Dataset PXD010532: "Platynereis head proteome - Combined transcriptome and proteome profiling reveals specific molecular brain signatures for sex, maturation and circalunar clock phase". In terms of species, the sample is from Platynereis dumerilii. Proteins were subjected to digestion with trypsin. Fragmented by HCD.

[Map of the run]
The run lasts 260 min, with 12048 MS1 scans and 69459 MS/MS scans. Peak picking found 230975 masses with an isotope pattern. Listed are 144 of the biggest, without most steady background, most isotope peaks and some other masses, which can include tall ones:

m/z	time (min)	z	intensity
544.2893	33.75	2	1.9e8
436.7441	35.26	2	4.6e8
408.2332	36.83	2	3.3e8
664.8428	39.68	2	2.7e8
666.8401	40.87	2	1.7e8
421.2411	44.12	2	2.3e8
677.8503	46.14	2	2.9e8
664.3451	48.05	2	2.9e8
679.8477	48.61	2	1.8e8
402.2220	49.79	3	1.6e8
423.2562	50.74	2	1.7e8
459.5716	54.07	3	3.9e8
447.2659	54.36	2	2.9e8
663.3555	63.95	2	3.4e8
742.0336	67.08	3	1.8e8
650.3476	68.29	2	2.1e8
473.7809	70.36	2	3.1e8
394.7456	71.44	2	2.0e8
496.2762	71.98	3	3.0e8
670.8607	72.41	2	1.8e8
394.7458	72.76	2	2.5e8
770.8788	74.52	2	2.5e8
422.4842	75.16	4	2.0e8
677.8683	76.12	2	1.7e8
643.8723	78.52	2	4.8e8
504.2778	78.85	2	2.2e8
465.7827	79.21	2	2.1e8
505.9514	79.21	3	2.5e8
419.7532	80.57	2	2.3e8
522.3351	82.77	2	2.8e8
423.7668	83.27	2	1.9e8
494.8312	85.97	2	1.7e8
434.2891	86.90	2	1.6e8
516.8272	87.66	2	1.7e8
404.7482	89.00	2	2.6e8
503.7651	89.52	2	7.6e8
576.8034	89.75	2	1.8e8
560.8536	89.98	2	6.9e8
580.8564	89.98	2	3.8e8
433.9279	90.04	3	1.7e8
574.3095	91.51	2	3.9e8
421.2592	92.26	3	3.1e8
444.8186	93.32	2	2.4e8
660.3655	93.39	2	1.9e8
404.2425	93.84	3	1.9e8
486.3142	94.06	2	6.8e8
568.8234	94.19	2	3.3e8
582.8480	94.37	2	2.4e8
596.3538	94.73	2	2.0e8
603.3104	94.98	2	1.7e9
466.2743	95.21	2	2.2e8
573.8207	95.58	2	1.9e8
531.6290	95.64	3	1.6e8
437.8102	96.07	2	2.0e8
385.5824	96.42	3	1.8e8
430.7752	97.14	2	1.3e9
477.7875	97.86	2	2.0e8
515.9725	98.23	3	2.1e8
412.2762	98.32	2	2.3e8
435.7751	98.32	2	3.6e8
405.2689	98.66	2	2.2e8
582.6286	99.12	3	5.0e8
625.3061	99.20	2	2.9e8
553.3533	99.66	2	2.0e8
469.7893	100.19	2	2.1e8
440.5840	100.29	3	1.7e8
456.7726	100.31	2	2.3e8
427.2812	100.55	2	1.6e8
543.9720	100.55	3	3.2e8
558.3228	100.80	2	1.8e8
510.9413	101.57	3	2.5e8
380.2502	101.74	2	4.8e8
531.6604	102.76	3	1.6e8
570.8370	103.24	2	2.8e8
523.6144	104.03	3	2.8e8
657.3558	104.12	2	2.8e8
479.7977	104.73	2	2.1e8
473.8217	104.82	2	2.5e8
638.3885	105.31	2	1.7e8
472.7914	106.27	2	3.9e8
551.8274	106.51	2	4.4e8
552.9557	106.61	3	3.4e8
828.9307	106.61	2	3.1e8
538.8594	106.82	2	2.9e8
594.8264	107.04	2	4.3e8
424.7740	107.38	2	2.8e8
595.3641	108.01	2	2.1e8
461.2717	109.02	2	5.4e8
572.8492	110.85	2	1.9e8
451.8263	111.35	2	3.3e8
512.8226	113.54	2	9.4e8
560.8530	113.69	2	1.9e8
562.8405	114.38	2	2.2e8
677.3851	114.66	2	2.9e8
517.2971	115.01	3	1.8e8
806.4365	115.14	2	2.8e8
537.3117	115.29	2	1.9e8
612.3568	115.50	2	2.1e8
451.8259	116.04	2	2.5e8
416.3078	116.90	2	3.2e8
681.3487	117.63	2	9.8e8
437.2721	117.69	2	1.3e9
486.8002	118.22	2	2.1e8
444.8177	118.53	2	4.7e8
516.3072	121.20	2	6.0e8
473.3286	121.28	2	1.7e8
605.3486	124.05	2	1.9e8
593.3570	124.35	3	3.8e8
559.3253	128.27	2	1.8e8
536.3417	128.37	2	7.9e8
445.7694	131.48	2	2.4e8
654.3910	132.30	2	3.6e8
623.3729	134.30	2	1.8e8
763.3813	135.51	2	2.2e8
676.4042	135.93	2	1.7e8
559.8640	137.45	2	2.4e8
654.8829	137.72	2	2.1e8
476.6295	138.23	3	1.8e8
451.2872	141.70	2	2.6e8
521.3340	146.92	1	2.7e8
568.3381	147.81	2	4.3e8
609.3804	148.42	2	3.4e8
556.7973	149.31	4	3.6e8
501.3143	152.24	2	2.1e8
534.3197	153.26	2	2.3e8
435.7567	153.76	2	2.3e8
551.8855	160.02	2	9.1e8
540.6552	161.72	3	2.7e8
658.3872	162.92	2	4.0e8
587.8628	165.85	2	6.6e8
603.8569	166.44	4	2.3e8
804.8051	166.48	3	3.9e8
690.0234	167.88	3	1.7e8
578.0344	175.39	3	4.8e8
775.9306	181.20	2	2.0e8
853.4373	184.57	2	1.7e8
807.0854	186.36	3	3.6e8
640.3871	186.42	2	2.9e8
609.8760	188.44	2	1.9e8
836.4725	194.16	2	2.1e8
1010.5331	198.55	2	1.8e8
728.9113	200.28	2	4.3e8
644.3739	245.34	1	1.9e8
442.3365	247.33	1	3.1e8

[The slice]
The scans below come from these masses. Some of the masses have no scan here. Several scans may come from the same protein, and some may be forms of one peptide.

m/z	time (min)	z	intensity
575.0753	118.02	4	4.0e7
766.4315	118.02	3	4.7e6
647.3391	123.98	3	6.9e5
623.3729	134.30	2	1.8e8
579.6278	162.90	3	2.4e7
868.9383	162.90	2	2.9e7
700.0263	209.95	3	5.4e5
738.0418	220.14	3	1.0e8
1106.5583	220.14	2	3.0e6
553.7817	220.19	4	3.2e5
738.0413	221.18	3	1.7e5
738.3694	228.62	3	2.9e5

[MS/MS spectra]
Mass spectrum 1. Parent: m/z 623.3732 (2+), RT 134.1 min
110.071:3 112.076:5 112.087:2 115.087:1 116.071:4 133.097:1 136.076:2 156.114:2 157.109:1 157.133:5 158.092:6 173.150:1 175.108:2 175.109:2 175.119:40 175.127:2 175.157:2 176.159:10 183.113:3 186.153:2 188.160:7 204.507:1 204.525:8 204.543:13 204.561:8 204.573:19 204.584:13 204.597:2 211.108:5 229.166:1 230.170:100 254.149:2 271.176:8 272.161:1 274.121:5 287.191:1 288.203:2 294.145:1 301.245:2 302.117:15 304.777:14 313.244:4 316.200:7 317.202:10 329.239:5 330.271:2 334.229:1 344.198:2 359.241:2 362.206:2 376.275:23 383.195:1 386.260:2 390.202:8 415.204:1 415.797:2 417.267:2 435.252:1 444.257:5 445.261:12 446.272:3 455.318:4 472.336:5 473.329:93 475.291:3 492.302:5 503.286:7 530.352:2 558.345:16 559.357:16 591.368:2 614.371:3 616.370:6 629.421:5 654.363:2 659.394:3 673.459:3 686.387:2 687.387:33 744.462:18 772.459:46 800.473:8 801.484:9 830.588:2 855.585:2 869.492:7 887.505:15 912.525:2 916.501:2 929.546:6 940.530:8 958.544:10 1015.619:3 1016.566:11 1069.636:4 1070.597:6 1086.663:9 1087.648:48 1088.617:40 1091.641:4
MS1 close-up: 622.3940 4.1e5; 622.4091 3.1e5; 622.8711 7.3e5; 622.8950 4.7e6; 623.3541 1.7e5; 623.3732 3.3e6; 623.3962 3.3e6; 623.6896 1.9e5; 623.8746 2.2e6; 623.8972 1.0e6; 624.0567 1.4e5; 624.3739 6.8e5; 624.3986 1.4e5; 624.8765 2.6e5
Likeliest peptide: (+229.16)-SQIEISAIR (confidence 99%)
Fragment annotation:
230.170	whole tag
175.119	y1
687.387	b4
558.345	b3
559.357	y5
887.505	b6
445.261	b2
317.202	b1
958.544	b7
801.484	y7
800.473	b5
940.530	b7-18
271.176	y2-17
869.492	b6-18
158.092	y1-17
929.546	y8
446.272	y4
659.394	a4
614.371	prec-18(2+)
112.087	immonium R-17
288.203	y2
530.352	a3
254.149	int ISA-18
417.267	a2
359.241	y3
272.161	int ISA
157.109	y1-18

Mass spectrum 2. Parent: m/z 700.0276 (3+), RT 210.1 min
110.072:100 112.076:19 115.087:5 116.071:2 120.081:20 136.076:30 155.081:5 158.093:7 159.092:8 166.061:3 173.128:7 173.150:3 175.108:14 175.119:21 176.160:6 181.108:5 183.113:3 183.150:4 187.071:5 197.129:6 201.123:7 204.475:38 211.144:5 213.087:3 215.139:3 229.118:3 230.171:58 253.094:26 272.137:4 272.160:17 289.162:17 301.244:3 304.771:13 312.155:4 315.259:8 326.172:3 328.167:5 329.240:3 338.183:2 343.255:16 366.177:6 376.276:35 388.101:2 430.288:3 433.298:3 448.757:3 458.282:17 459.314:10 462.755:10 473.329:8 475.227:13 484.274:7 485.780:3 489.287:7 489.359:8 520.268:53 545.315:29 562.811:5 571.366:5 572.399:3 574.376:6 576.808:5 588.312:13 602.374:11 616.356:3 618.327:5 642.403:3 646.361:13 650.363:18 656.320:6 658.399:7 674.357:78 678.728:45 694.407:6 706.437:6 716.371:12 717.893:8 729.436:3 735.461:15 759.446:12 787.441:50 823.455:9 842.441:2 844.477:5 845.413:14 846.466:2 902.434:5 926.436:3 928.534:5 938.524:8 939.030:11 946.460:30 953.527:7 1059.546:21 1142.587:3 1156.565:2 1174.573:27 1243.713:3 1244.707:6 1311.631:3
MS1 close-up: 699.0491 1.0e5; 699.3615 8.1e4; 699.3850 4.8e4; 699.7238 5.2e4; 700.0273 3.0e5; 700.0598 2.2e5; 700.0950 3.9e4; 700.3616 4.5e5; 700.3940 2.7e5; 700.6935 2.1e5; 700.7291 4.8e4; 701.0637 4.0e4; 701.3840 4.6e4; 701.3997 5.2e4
Likeliest peptide: (+229.16)-LSDEIHDITEQLGEGGR (confidence 99%)
Fragment annotation:
110.072	immonium H
674.357	b4
230.171	whole tag
520.268	b7(2+)
787.441	b5
946.460	y9
545.315	b3
1174.573	y11
253.094	int HD
1059.546	y10
175.119	y1
289.162	y3
343.255	b1
845.413	y8
588.312	y6
646.361	a4
475.227	y5
759.446	a5
716.371	y7
462.755	b6(2+)
315.259	a1
158.093	y1-17
201.123	int DI-28
366.177	int IHD
656.320	y12(2+)
197.129	int IT-18
618.327	b9-18(2+)
576.808	b8(2+)
187.071	int GE
272.137	y3-17
229.118	int DI
1311.631	y12
430.288	b2
215.139	int IT
1156.565	y11-18

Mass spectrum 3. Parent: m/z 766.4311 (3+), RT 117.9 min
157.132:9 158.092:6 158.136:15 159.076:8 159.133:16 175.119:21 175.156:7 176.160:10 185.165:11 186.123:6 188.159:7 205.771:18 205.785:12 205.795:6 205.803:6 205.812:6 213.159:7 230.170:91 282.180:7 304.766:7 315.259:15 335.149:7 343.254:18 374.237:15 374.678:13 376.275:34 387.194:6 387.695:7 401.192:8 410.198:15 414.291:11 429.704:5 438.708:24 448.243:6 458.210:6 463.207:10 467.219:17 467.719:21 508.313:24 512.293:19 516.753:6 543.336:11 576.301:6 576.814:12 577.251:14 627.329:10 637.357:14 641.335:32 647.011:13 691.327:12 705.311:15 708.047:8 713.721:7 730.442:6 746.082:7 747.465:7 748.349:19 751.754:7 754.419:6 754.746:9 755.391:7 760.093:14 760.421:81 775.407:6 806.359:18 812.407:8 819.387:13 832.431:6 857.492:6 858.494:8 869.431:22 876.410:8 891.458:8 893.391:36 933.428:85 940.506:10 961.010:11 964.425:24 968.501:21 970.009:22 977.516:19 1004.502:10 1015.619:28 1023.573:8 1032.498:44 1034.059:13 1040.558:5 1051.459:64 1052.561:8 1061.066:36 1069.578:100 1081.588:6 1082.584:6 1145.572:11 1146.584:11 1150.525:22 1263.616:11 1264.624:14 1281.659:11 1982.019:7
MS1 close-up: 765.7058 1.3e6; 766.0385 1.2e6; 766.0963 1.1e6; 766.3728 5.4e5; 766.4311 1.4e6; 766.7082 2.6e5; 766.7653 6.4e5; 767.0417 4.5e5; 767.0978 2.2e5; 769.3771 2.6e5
Likeliest peptide: (+229.16)-LAEK(+229.16)DEEFENTRK(+229.16) with an M+1 precursor (confidence 99%)
Fragment annotation:
230.170	whole tag
760.421	prec-17(3+)
376.275	y1
641.335	y8(2+)
1015.619	b5
508.313	b5(2+)
977.516	y12(2+)
512.293	y6(2+)
343.254	b1
374.237	y4(2+)
315.259	a1
760.093	prec-18(3+)
637.357	b7(2+)
576.814	y7(2+)
1281.659	y8
961.010	b12(2+)
414.291	b2
543.336	b3
1023.573	y6
858.494	y5-18
747.465	y4
730.442	y4-17
775.407	b9(2+)
832.431	b10(2+)

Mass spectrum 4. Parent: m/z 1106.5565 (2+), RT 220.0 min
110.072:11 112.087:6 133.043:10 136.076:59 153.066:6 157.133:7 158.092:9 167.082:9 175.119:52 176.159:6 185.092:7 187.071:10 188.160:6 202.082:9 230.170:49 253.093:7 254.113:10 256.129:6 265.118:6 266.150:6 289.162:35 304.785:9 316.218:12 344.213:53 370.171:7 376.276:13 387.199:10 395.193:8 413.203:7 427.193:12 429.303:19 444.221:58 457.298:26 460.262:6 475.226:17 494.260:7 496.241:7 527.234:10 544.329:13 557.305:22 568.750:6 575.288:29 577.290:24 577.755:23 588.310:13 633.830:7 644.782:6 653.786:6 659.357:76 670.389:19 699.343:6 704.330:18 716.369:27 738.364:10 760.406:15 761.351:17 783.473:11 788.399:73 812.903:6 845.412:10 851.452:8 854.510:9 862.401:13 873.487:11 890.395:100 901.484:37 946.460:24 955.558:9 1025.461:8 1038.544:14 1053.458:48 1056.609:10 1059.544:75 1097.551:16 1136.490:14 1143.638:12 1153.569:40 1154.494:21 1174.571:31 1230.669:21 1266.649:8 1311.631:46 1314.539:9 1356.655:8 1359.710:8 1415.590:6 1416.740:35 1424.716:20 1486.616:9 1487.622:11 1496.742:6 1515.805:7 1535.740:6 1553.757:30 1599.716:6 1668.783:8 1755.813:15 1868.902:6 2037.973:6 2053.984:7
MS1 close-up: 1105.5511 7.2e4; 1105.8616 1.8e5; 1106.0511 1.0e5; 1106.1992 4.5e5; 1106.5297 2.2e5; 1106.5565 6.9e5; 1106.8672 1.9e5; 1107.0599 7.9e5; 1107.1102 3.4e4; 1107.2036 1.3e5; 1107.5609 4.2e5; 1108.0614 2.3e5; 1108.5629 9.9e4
Compared with scan 2, the neutral mass is about 114.04 Da heavier. Recurring here: scan 2's y5, y6, y7, y8, y9, y10, y11 and y12. Shifted by that mass: scan 2's b1 to 457.298 (b2 here), b2 to 544.329 (b3 here), b3 to 659.357 (b4 here), b4 to 788.399 (b5 here), b5 to 901.484 (b6 here).
Likeliest peptide: (+229.16)-NLSDEIHDITEQLGEGGR (confidence 99%)
Fragment annotation:
659.357	b4
1059.544	y10
788.399	b5
344.213	b1
175.119	y1
230.170	whole tag
1311.631	y12
1153.569	b8
901.484	b6
289.162	y3
1174.571	y11
1553.757	y14
716.369	y7
457.298	b2
946.460	y9
1424.716	y13
429.303	a2
475.226	y5
1097.551	prec-18(2+)
760.406	a5
1755.813	y16
1038.544	b7
544.329	b3
588.310	y6
316.218	a1
110.072	immonium H
873.487	a6
187.071	int GE
845.412	y8
158.092	y1-17
1266.649	b9
1668.783	y15
633.830	b9(2+)
253.093	int HD
812.903	b12(2+)
112.087	immonium R-17
1535.740	y14-18
1496.742	b11
699.343	y7-17
1868.902	y17

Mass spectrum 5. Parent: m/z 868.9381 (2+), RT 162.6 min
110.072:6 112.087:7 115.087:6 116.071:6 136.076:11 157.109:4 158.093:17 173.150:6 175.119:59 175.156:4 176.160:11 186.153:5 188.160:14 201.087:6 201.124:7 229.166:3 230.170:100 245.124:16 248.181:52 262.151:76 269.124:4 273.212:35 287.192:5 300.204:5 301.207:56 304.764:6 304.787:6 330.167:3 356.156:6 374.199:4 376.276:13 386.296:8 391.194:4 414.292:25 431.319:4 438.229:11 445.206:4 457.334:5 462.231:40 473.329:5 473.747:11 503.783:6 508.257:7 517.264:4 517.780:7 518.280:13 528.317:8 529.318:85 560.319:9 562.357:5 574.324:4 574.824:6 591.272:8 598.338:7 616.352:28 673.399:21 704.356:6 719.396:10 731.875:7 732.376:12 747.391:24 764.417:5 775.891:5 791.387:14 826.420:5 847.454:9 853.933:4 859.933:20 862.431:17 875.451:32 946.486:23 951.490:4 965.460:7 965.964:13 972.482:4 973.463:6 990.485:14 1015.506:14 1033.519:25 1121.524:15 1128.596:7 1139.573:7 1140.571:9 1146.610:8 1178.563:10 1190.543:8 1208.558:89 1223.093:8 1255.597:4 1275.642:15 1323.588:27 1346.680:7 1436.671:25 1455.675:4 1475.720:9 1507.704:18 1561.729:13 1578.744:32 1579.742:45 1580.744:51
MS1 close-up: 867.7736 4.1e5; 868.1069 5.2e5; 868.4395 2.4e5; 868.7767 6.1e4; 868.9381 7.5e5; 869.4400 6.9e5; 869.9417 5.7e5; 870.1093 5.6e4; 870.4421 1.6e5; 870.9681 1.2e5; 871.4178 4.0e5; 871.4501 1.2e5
Likeliest peptide: (+229.16)-ALDSMQASLEAESR (confidence 99%)
Fragment annotation:
230.170	whole tag
1208.558	y11
529.318	b3
262.151	y2
175.119	y1
301.207	b1
462.231	y4
273.212	a1
875.451	b6
616.352	b4
1323.588	y12
1033.519	b8
414.292	b2
1436.671	y13
747.391	b5
946.486	b7
859.933	prec-18(2+)
862.431	y8
158.093	y1-17
245.124	y2-17
1275.642	b10
1121.524	y10
1015.506	b8-18
990.485	y9
791.387	y7
719.396	a5
1475.720	b12
847.454	a6
386.296	a2
591.272	y5
1146.610	b9
1190.543	y11-18
112.087	immonium R-17
1346.680	b11
201.124	int SL
598.338	b4-18
1128.596	b9-18
704.356	y6
973.463	y9-17
201.087	int EA
972.482	y9-18
157.109	y1-18
445.206	y4-17
391.194	y3
330.167	int SLE

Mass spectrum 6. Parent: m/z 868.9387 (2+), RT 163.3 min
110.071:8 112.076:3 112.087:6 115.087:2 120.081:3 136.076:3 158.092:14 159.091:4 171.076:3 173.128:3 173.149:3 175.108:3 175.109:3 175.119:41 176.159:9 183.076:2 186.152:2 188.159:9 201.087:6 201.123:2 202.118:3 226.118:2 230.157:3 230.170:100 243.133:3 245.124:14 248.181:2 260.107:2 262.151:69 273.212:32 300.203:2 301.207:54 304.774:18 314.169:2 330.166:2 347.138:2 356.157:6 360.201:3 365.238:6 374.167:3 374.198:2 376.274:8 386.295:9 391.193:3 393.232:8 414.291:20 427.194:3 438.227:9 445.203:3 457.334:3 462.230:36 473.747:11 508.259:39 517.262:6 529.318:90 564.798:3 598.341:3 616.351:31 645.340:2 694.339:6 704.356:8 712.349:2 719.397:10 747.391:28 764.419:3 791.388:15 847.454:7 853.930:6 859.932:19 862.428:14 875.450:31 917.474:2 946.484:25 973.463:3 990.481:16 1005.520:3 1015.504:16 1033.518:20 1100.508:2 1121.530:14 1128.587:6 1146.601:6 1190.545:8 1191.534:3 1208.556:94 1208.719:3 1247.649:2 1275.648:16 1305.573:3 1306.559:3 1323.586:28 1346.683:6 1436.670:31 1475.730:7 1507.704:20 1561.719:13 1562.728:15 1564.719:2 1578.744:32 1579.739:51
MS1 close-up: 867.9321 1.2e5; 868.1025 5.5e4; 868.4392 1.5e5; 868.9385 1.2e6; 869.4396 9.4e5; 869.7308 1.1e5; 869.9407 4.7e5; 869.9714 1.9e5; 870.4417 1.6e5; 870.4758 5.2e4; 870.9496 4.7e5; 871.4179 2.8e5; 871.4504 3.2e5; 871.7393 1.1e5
Same precursor as scan 5. The peaks in common include that scan's y6, y7, y8, y9, y10, y11, y12 and y13.
Likeliest peptide: (+229.16)-ALDSMQASLEAESR (confidence 99%)
Fragment annotation:
230.170	whole tag
1208.556	y11
529.318	b3
262.151	y2
301.207	b1
175.119	y1
462.230	y4
273.212	a1
616.351	b4
1436.670	y13
875.450	b6
1323.586	y12
747.391	b5
946.484	b7
414.291	b2
1033.518	b8
859.932	prec-18(2+)
1275.648	b10
990.481	y9
1015.504	b8-18
791.388	y7
245.124	y2-17
1121.530	y10
862.428	y8
158.092	y1-17
719.397	a5
386.295	a2
1190.545	y11-18
704.356	y6
1475.730	b12
847.454	a6
1346.683	b11
1146.601	b9
112.087	immonium R-17
1128.587	b9-18
201.087	int EA
1306.559	y12-17
173.128	int SL-28
598.341	b4-18
1005.520	a8
391.193	y3
1191.534	y11-17
243.133	int LE
445.203	y4-17
973.463	y9-17
374.167	y3-17
1305.573	y12-18
260.107	int MQ
330.166	int SLE
183.076	int EA-18
201.123	int SL
347.138	int SMQ
1247.649	a10
314.169	int LEA

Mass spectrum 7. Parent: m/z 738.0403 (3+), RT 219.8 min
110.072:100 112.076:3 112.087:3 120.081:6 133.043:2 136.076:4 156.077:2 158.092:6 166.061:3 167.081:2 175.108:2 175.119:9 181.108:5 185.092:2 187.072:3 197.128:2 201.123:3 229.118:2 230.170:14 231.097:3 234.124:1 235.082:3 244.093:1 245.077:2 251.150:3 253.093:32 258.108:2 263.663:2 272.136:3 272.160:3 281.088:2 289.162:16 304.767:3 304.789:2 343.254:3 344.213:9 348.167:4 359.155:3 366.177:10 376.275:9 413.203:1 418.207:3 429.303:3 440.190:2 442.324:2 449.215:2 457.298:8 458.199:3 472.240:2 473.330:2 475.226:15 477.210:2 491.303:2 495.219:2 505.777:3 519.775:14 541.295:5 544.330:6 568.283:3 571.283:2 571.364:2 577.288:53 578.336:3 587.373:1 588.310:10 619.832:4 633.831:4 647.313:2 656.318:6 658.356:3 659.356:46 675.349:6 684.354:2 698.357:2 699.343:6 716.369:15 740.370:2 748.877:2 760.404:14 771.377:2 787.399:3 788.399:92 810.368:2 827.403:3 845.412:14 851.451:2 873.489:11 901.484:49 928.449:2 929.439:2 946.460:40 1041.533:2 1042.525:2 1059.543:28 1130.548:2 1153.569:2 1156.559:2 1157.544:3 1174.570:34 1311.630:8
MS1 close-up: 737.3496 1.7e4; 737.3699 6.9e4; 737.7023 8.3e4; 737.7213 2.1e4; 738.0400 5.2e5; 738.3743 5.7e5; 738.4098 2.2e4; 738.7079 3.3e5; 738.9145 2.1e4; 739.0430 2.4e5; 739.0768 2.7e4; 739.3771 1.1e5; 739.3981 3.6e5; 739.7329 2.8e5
Same neutral mass as scan 4, in a different charge state and at about the same time. Recurring here: scan 4's y5, y6, y7, y8, y9, y10, y11 and y12.
Likeliest peptide: (+229.16)-NLSDEIHDITEQLGEGGR (confidence 99%)
Fragment annotation:
110.072	immonium H
788.399	b5
577.288	b8(2+)
901.484	b6
659.356	b4
946.460	y9
1174.570	y11
253.093	int HD
1059.543	y10
289.162	y3
716.369	y7
475.226	y5
230.170	whole tag
845.412	y8
519.775	b7(2+)
760.404	a5
873.489	a6
588.310	y6
366.177	int IHD
175.119	y1
344.213	b1
1311.630	y12
457.298	b2
158.092	y1-17
656.318	y12(2+)
544.330	b3
699.343	y7-17
675.349	b10-18(2+)
633.831	b9(2+)
359.155	int TEQ
272.136	y3-17
429.303	a2
251.150	int IH
827.403	y8-18
568.283	b8-18(2+)
1157.544	y11-17
201.123	int LS
187.072	int GE
458.199	y5-17
112.087	immonium R-17
231.097	int TE
418.207	y4
1156.559	y11-18
258.108	int EQ
748.877	b11(2+)
245.077	int DE
1153.569	b8
929.439	y9-17
647.313	y12-18(2+)
928.449	y9-18
684.354	b10(2+)
1042.525	y10-17
698.357	y7-18
495.219	int DEIH
571.283	y6-17
771.377	b5-17
1041.533	y10-18
472.240	int ITEQ
229.118	int DI
244.093	int GEG

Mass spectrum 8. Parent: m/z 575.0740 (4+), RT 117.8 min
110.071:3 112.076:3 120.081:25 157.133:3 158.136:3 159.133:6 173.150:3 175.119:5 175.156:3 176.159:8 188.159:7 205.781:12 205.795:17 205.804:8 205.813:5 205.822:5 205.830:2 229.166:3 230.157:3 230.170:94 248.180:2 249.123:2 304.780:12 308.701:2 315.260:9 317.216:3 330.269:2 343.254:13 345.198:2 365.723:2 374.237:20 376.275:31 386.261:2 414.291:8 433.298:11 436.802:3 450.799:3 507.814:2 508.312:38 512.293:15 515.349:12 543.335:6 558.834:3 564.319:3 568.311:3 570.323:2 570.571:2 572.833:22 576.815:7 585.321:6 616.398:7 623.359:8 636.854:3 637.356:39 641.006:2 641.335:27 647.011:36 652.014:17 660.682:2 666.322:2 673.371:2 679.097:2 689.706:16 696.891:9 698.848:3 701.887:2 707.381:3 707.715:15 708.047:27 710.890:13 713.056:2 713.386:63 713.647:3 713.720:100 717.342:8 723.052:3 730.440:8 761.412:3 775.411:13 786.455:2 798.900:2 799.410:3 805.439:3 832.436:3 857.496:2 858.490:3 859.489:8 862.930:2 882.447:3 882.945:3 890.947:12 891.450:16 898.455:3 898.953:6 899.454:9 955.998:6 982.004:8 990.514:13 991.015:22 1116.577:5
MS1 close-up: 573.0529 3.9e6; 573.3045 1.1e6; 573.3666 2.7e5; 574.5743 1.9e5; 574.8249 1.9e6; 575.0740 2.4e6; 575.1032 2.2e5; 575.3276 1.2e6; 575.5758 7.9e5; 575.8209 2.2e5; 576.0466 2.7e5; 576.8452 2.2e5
Likeliest peptide: (+229.16)-LAEK(+229.16)DEEFENTRK(+229.16) with an M+1 precursor (confidence 99%)
Fragment annotation:
230.170	whole tag
637.356	b7(2+)
508.312	b5(2+)
376.275	y1
641.335	y8(2+)
120.081	immonium F
572.833	b6(2+)
374.237	y4(2+)
652.014	y12(3+)
512.293	y6(2+)
343.254	b1
775.411	b9(2+)
710.890	b8(2+)
315.260	a1
859.489	y5-17
730.440	y4-17
414.291	b2
616.398	y3-17
576.815	y7(2+)
543.335	b3
585.321	y10(3+)
832.436	b10(2+)
564.319	b6-17(2+)
450.799	b4(2+)
698.848	y9(2+)
317.216	y3(2+)
641.006	b12(3+)
365.723	y4-17(2+)
308.701	y3-17(2+)
570.571	prec-17(4+)
673.371	int AEK(+229.16)D
701.887	b8-18(2+)
570.323	prec-18(4+)

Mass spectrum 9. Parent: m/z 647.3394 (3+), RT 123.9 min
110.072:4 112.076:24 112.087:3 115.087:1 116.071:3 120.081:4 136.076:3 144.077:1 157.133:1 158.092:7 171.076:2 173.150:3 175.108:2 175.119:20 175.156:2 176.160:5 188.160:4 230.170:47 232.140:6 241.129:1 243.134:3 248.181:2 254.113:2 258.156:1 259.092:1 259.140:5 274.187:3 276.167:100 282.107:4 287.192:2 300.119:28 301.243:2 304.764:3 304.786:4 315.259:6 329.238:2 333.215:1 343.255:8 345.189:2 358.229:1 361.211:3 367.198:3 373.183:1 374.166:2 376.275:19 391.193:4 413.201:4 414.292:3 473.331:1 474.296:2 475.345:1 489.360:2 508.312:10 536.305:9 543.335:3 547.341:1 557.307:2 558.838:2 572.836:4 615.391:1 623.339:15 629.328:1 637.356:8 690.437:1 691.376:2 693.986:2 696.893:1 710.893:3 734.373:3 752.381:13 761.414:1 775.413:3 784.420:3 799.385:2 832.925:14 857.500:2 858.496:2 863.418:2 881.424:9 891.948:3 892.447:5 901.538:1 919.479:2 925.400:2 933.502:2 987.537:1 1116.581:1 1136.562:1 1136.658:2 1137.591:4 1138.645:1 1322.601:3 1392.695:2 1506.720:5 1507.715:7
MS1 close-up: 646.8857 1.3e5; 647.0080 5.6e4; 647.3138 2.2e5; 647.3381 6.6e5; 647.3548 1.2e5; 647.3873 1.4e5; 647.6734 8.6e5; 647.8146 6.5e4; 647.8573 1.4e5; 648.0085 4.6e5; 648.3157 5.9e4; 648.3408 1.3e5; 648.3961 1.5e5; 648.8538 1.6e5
Likeliest peptide: (+229.16)-LAEK(+229.16)DEEFEN(+0.98)TR (confidence 99%)
Fragment annotation:
276.167	y2
230.170	whole tag
175.119	y1
832.925	b10(2+)
508.312	b5(2+)
343.255	b1
637.356	b7(2+)
158.092	y1-17
315.259	a1
259.140	y2-17
572.836	b6(2+)
120.081	immonium F
391.193	y3
775.413	b9(2+)
710.893	b8(2+)
112.087	immonium R-17
414.292	b2
543.335	b3
925.400	y7
799.385	y11(2+)
374.166	y3-17
373.183	y3-18
258.156	y2-18

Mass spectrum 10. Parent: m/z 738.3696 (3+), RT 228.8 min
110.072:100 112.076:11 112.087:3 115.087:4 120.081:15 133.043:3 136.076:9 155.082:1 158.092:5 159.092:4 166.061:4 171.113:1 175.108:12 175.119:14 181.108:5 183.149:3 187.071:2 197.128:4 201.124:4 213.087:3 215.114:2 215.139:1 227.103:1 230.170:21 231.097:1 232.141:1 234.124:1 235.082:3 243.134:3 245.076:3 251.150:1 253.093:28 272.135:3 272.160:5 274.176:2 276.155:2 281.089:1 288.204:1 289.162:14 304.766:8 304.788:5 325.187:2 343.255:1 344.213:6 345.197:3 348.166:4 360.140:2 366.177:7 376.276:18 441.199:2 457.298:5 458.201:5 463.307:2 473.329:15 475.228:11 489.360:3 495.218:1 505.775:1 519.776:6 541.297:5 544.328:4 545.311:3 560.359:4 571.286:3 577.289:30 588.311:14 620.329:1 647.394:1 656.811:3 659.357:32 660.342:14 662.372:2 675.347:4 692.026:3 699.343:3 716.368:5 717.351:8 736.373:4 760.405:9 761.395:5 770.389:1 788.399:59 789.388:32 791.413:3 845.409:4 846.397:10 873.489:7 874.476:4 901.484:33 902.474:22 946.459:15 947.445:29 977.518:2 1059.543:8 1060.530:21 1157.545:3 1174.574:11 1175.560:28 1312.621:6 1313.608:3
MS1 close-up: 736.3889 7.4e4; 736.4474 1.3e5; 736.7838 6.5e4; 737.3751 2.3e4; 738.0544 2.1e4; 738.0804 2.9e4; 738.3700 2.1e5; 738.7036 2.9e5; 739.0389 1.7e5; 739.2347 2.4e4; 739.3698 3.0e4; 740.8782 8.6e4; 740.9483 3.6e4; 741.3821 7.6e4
Against scan 7, this peptide measures about 0.99 Da heavier. Shared peaks include scan 7's b5, b6, b7(2+), b8(2+), y1, y3, y5 and y6. Shifted by that mass: scan 7's y7 to 717.351, y8 to 846.397, y9 to 947.445, y10 to 1060.530, y11 to 1175.560.
Likeliest peptide: (+229.16)-NLSDEIHDITEQ(+0.98)LGEGGR (confidence 95%)
Fragment annotation:
110.072	immonium H
788.399	b5
901.484	b6
659.357	b4
577.289	b8(2+)
947.445	y9
1175.560	y11
253.093	int HD
1060.530	y10
230.170	whole tag
289.162	y3
175.119	y1
588.311	y6
475.228	y5
846.397	y8
760.405	a5
717.351	y7
873.489	a6
366.177	int IHD
519.776	b7(2+)
344.213	b1
1312.621	y12
457.298	b2
158.092	y1-17
458.201	y5-17
197.128	int IT-18
675.347	b10-18(2+)
544.328	b3
201.124	int LS
272.135	y3-17
656.811	y12(2+)
699.343	y7-18
245.076	int DE
112.087	immonium R-17
571.286	y6-17
243.134	int EI
213.087	int TE-18
1157.545	y11-18
360.140	int TEQ(+0.98)
215.114	y2-17
187.071	int GE
251.150	int IH
495.218	int DEIH
770.389	b5-18
231.097	int TE
171.113	int LG
215.139	int IT
232.141	y2

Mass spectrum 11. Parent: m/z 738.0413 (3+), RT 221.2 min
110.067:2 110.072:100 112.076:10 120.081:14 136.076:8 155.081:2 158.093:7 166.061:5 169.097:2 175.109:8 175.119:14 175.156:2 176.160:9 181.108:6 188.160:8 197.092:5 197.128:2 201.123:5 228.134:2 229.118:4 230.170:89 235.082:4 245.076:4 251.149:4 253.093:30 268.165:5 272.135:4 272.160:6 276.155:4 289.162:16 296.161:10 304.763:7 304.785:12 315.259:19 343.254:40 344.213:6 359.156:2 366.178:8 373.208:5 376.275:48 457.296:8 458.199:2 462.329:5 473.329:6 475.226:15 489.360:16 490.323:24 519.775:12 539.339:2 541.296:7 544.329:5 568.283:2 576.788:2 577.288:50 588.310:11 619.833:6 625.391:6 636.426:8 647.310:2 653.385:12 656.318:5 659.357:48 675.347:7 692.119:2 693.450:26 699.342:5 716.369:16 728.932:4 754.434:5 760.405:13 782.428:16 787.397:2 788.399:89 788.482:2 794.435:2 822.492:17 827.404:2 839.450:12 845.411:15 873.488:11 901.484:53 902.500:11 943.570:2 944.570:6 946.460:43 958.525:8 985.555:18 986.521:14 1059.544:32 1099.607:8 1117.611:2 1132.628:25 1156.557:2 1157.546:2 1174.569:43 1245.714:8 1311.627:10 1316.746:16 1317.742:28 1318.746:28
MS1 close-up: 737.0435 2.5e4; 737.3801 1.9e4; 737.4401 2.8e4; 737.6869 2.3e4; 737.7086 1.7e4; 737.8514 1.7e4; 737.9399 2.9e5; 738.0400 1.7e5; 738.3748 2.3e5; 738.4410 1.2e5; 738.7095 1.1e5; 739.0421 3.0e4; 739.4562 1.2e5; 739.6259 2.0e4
Same precursor as scan 7. Recurring here: that scan's y6, y7, y8, y9, y10, y11, y12 and y12(2+).
Likeliest peptide: (+229.16)-NLSDEIHDITEQLGEGGR (confidence 99%)
Fragment annotation:
110.072	immonium H
788.399	b5
230.170	whole tag
901.484	b6
577.288	b8(2+)
659.357	b4
946.460	y9
1174.569	y11
1059.544	y10
253.093	int HD
289.162	y3
716.369	y7
845.411	y8
475.226	y5
175.119	y1
760.405	a5
519.775	b7(2+)
588.310	y6
873.488	a6
1311.627	y12
457.296	b2
366.178	int IHD
675.347	b10-18(2+)
158.093	y1-17
344.213	b1
699.342	y7-17
544.329	b3
201.123	int LS
656.318	y12(2+)
251.149	int IH
272.135	y3-17
245.076	int DE
229.118	int DI
458.199	y5-17
568.283	b8-18(2+)
827.404	y8-18
1157.546	y11-17
647.310	y12-18(2+)
1156.557	y11-18
359.156	int TEQ

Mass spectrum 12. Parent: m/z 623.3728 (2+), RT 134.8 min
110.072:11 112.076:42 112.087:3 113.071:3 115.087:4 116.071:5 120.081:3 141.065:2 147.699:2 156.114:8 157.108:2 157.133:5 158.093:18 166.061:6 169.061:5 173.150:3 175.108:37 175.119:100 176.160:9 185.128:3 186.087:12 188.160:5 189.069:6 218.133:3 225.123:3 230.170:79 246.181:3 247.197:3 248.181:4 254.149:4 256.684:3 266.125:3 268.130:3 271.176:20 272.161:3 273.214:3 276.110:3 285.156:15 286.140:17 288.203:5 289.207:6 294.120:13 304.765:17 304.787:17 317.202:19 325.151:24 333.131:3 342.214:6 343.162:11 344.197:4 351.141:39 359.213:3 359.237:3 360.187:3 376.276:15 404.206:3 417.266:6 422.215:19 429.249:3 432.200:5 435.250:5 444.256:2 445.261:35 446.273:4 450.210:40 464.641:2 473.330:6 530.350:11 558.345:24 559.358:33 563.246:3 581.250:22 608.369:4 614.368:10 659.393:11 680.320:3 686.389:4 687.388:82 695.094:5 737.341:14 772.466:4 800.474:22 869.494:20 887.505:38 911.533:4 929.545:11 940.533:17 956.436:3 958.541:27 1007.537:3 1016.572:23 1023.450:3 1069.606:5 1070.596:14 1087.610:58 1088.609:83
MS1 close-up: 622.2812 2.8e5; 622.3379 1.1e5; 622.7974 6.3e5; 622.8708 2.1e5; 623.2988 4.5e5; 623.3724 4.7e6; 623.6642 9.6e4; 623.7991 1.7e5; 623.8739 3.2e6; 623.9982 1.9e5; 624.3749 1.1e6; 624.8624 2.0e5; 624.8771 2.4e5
The same precursor as scan 1. Shared peaks include scan 1's b6, b7, y1, y2, y3, y4, y5 and y8.
Likeliest peptide: (+229.16)-SQIEISAIR (confidence 99%)
Fragment annotation:
175.119	y1
687.388	b4
230.170	whole tag
887.505	b6
445.261	b2
559.358	y5
958.541	b7
558.345	b3
800.474	b5
869.494	b6-18
271.176	y2-17
317.202	b1
158.093	y1-17
940.533	b7-18
530.350	a3
659.393	a4
929.545	y8
614.368	prec-18(2+)
342.214	y3-17
417.266	a2
289.207	a1
288.203	y2
254.149	int ISA-18
446.273	y4
911.533	y8-18
112.087	immonium R-17
359.237	y3
272.161	int ISA
429.249	y4-17
157.108	y1-18

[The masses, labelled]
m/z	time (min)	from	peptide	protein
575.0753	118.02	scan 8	(+229.16)-LAEK(+229.16)DEEFENTRK(+229.16) with an M+1 precursor	Myosin (A0A023PPQ5)
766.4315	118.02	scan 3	(+229.16)-LAEK(+229.16)DEEFENTRK(+229.16) with an M+1 precursor	Myosin (A0A023PPQ5)
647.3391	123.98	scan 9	(+229.16)-LAEK(+229.16)DEEFEN(+0.98)TR	Myosin (A0A023PPQ5)
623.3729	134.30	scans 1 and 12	(+229.16)-SQIEISAIR	Myosin (A0A023PPQ5)
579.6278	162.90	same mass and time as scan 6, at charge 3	(+229.16)-ALDSMQASLEAESR	Myosin (A0A023PPQ5)
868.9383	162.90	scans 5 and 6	(+229.16)-ALDSMQASLEAESR	Myosin (A0A023PPQ5)
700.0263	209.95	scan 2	(+229.16)-LSDEIHDITEQLGEGGR	Myosin (A0A023PPQ5)
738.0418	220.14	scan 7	(+229.16)-NLSDEIHDITEQLGEGGR	Myosin (A0A023PPQ5)
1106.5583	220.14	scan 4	(+229.16)-NLSDEIHDITEQLGEGGR	Myosin (A0A023PPQ5)
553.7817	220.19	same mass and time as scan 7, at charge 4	(+229.16)-NLSDEIHDITEQLGEGGR	Myosin (A0A023PPQ5)
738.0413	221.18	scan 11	(+229.16)-NLSDEIHDITEQLGEGGR	Myosin (A0A023PPQ5)
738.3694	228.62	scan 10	(+229.16)-NLSDEIHDITEQ(+0.98)LGEGGR	Myosin (A0A023PPQ5)

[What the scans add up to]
- Scans 1, 2, 3, 4, 5, 6, 7, 8, 9, 10, 11 and 12: 6 peptides of Myosin (A0A023PPQ5, Platynereis dumerilii). These scans cover residues 1504-1521, 1561-1569, 1576-1588 and 1593-1606 of its 1952 residues.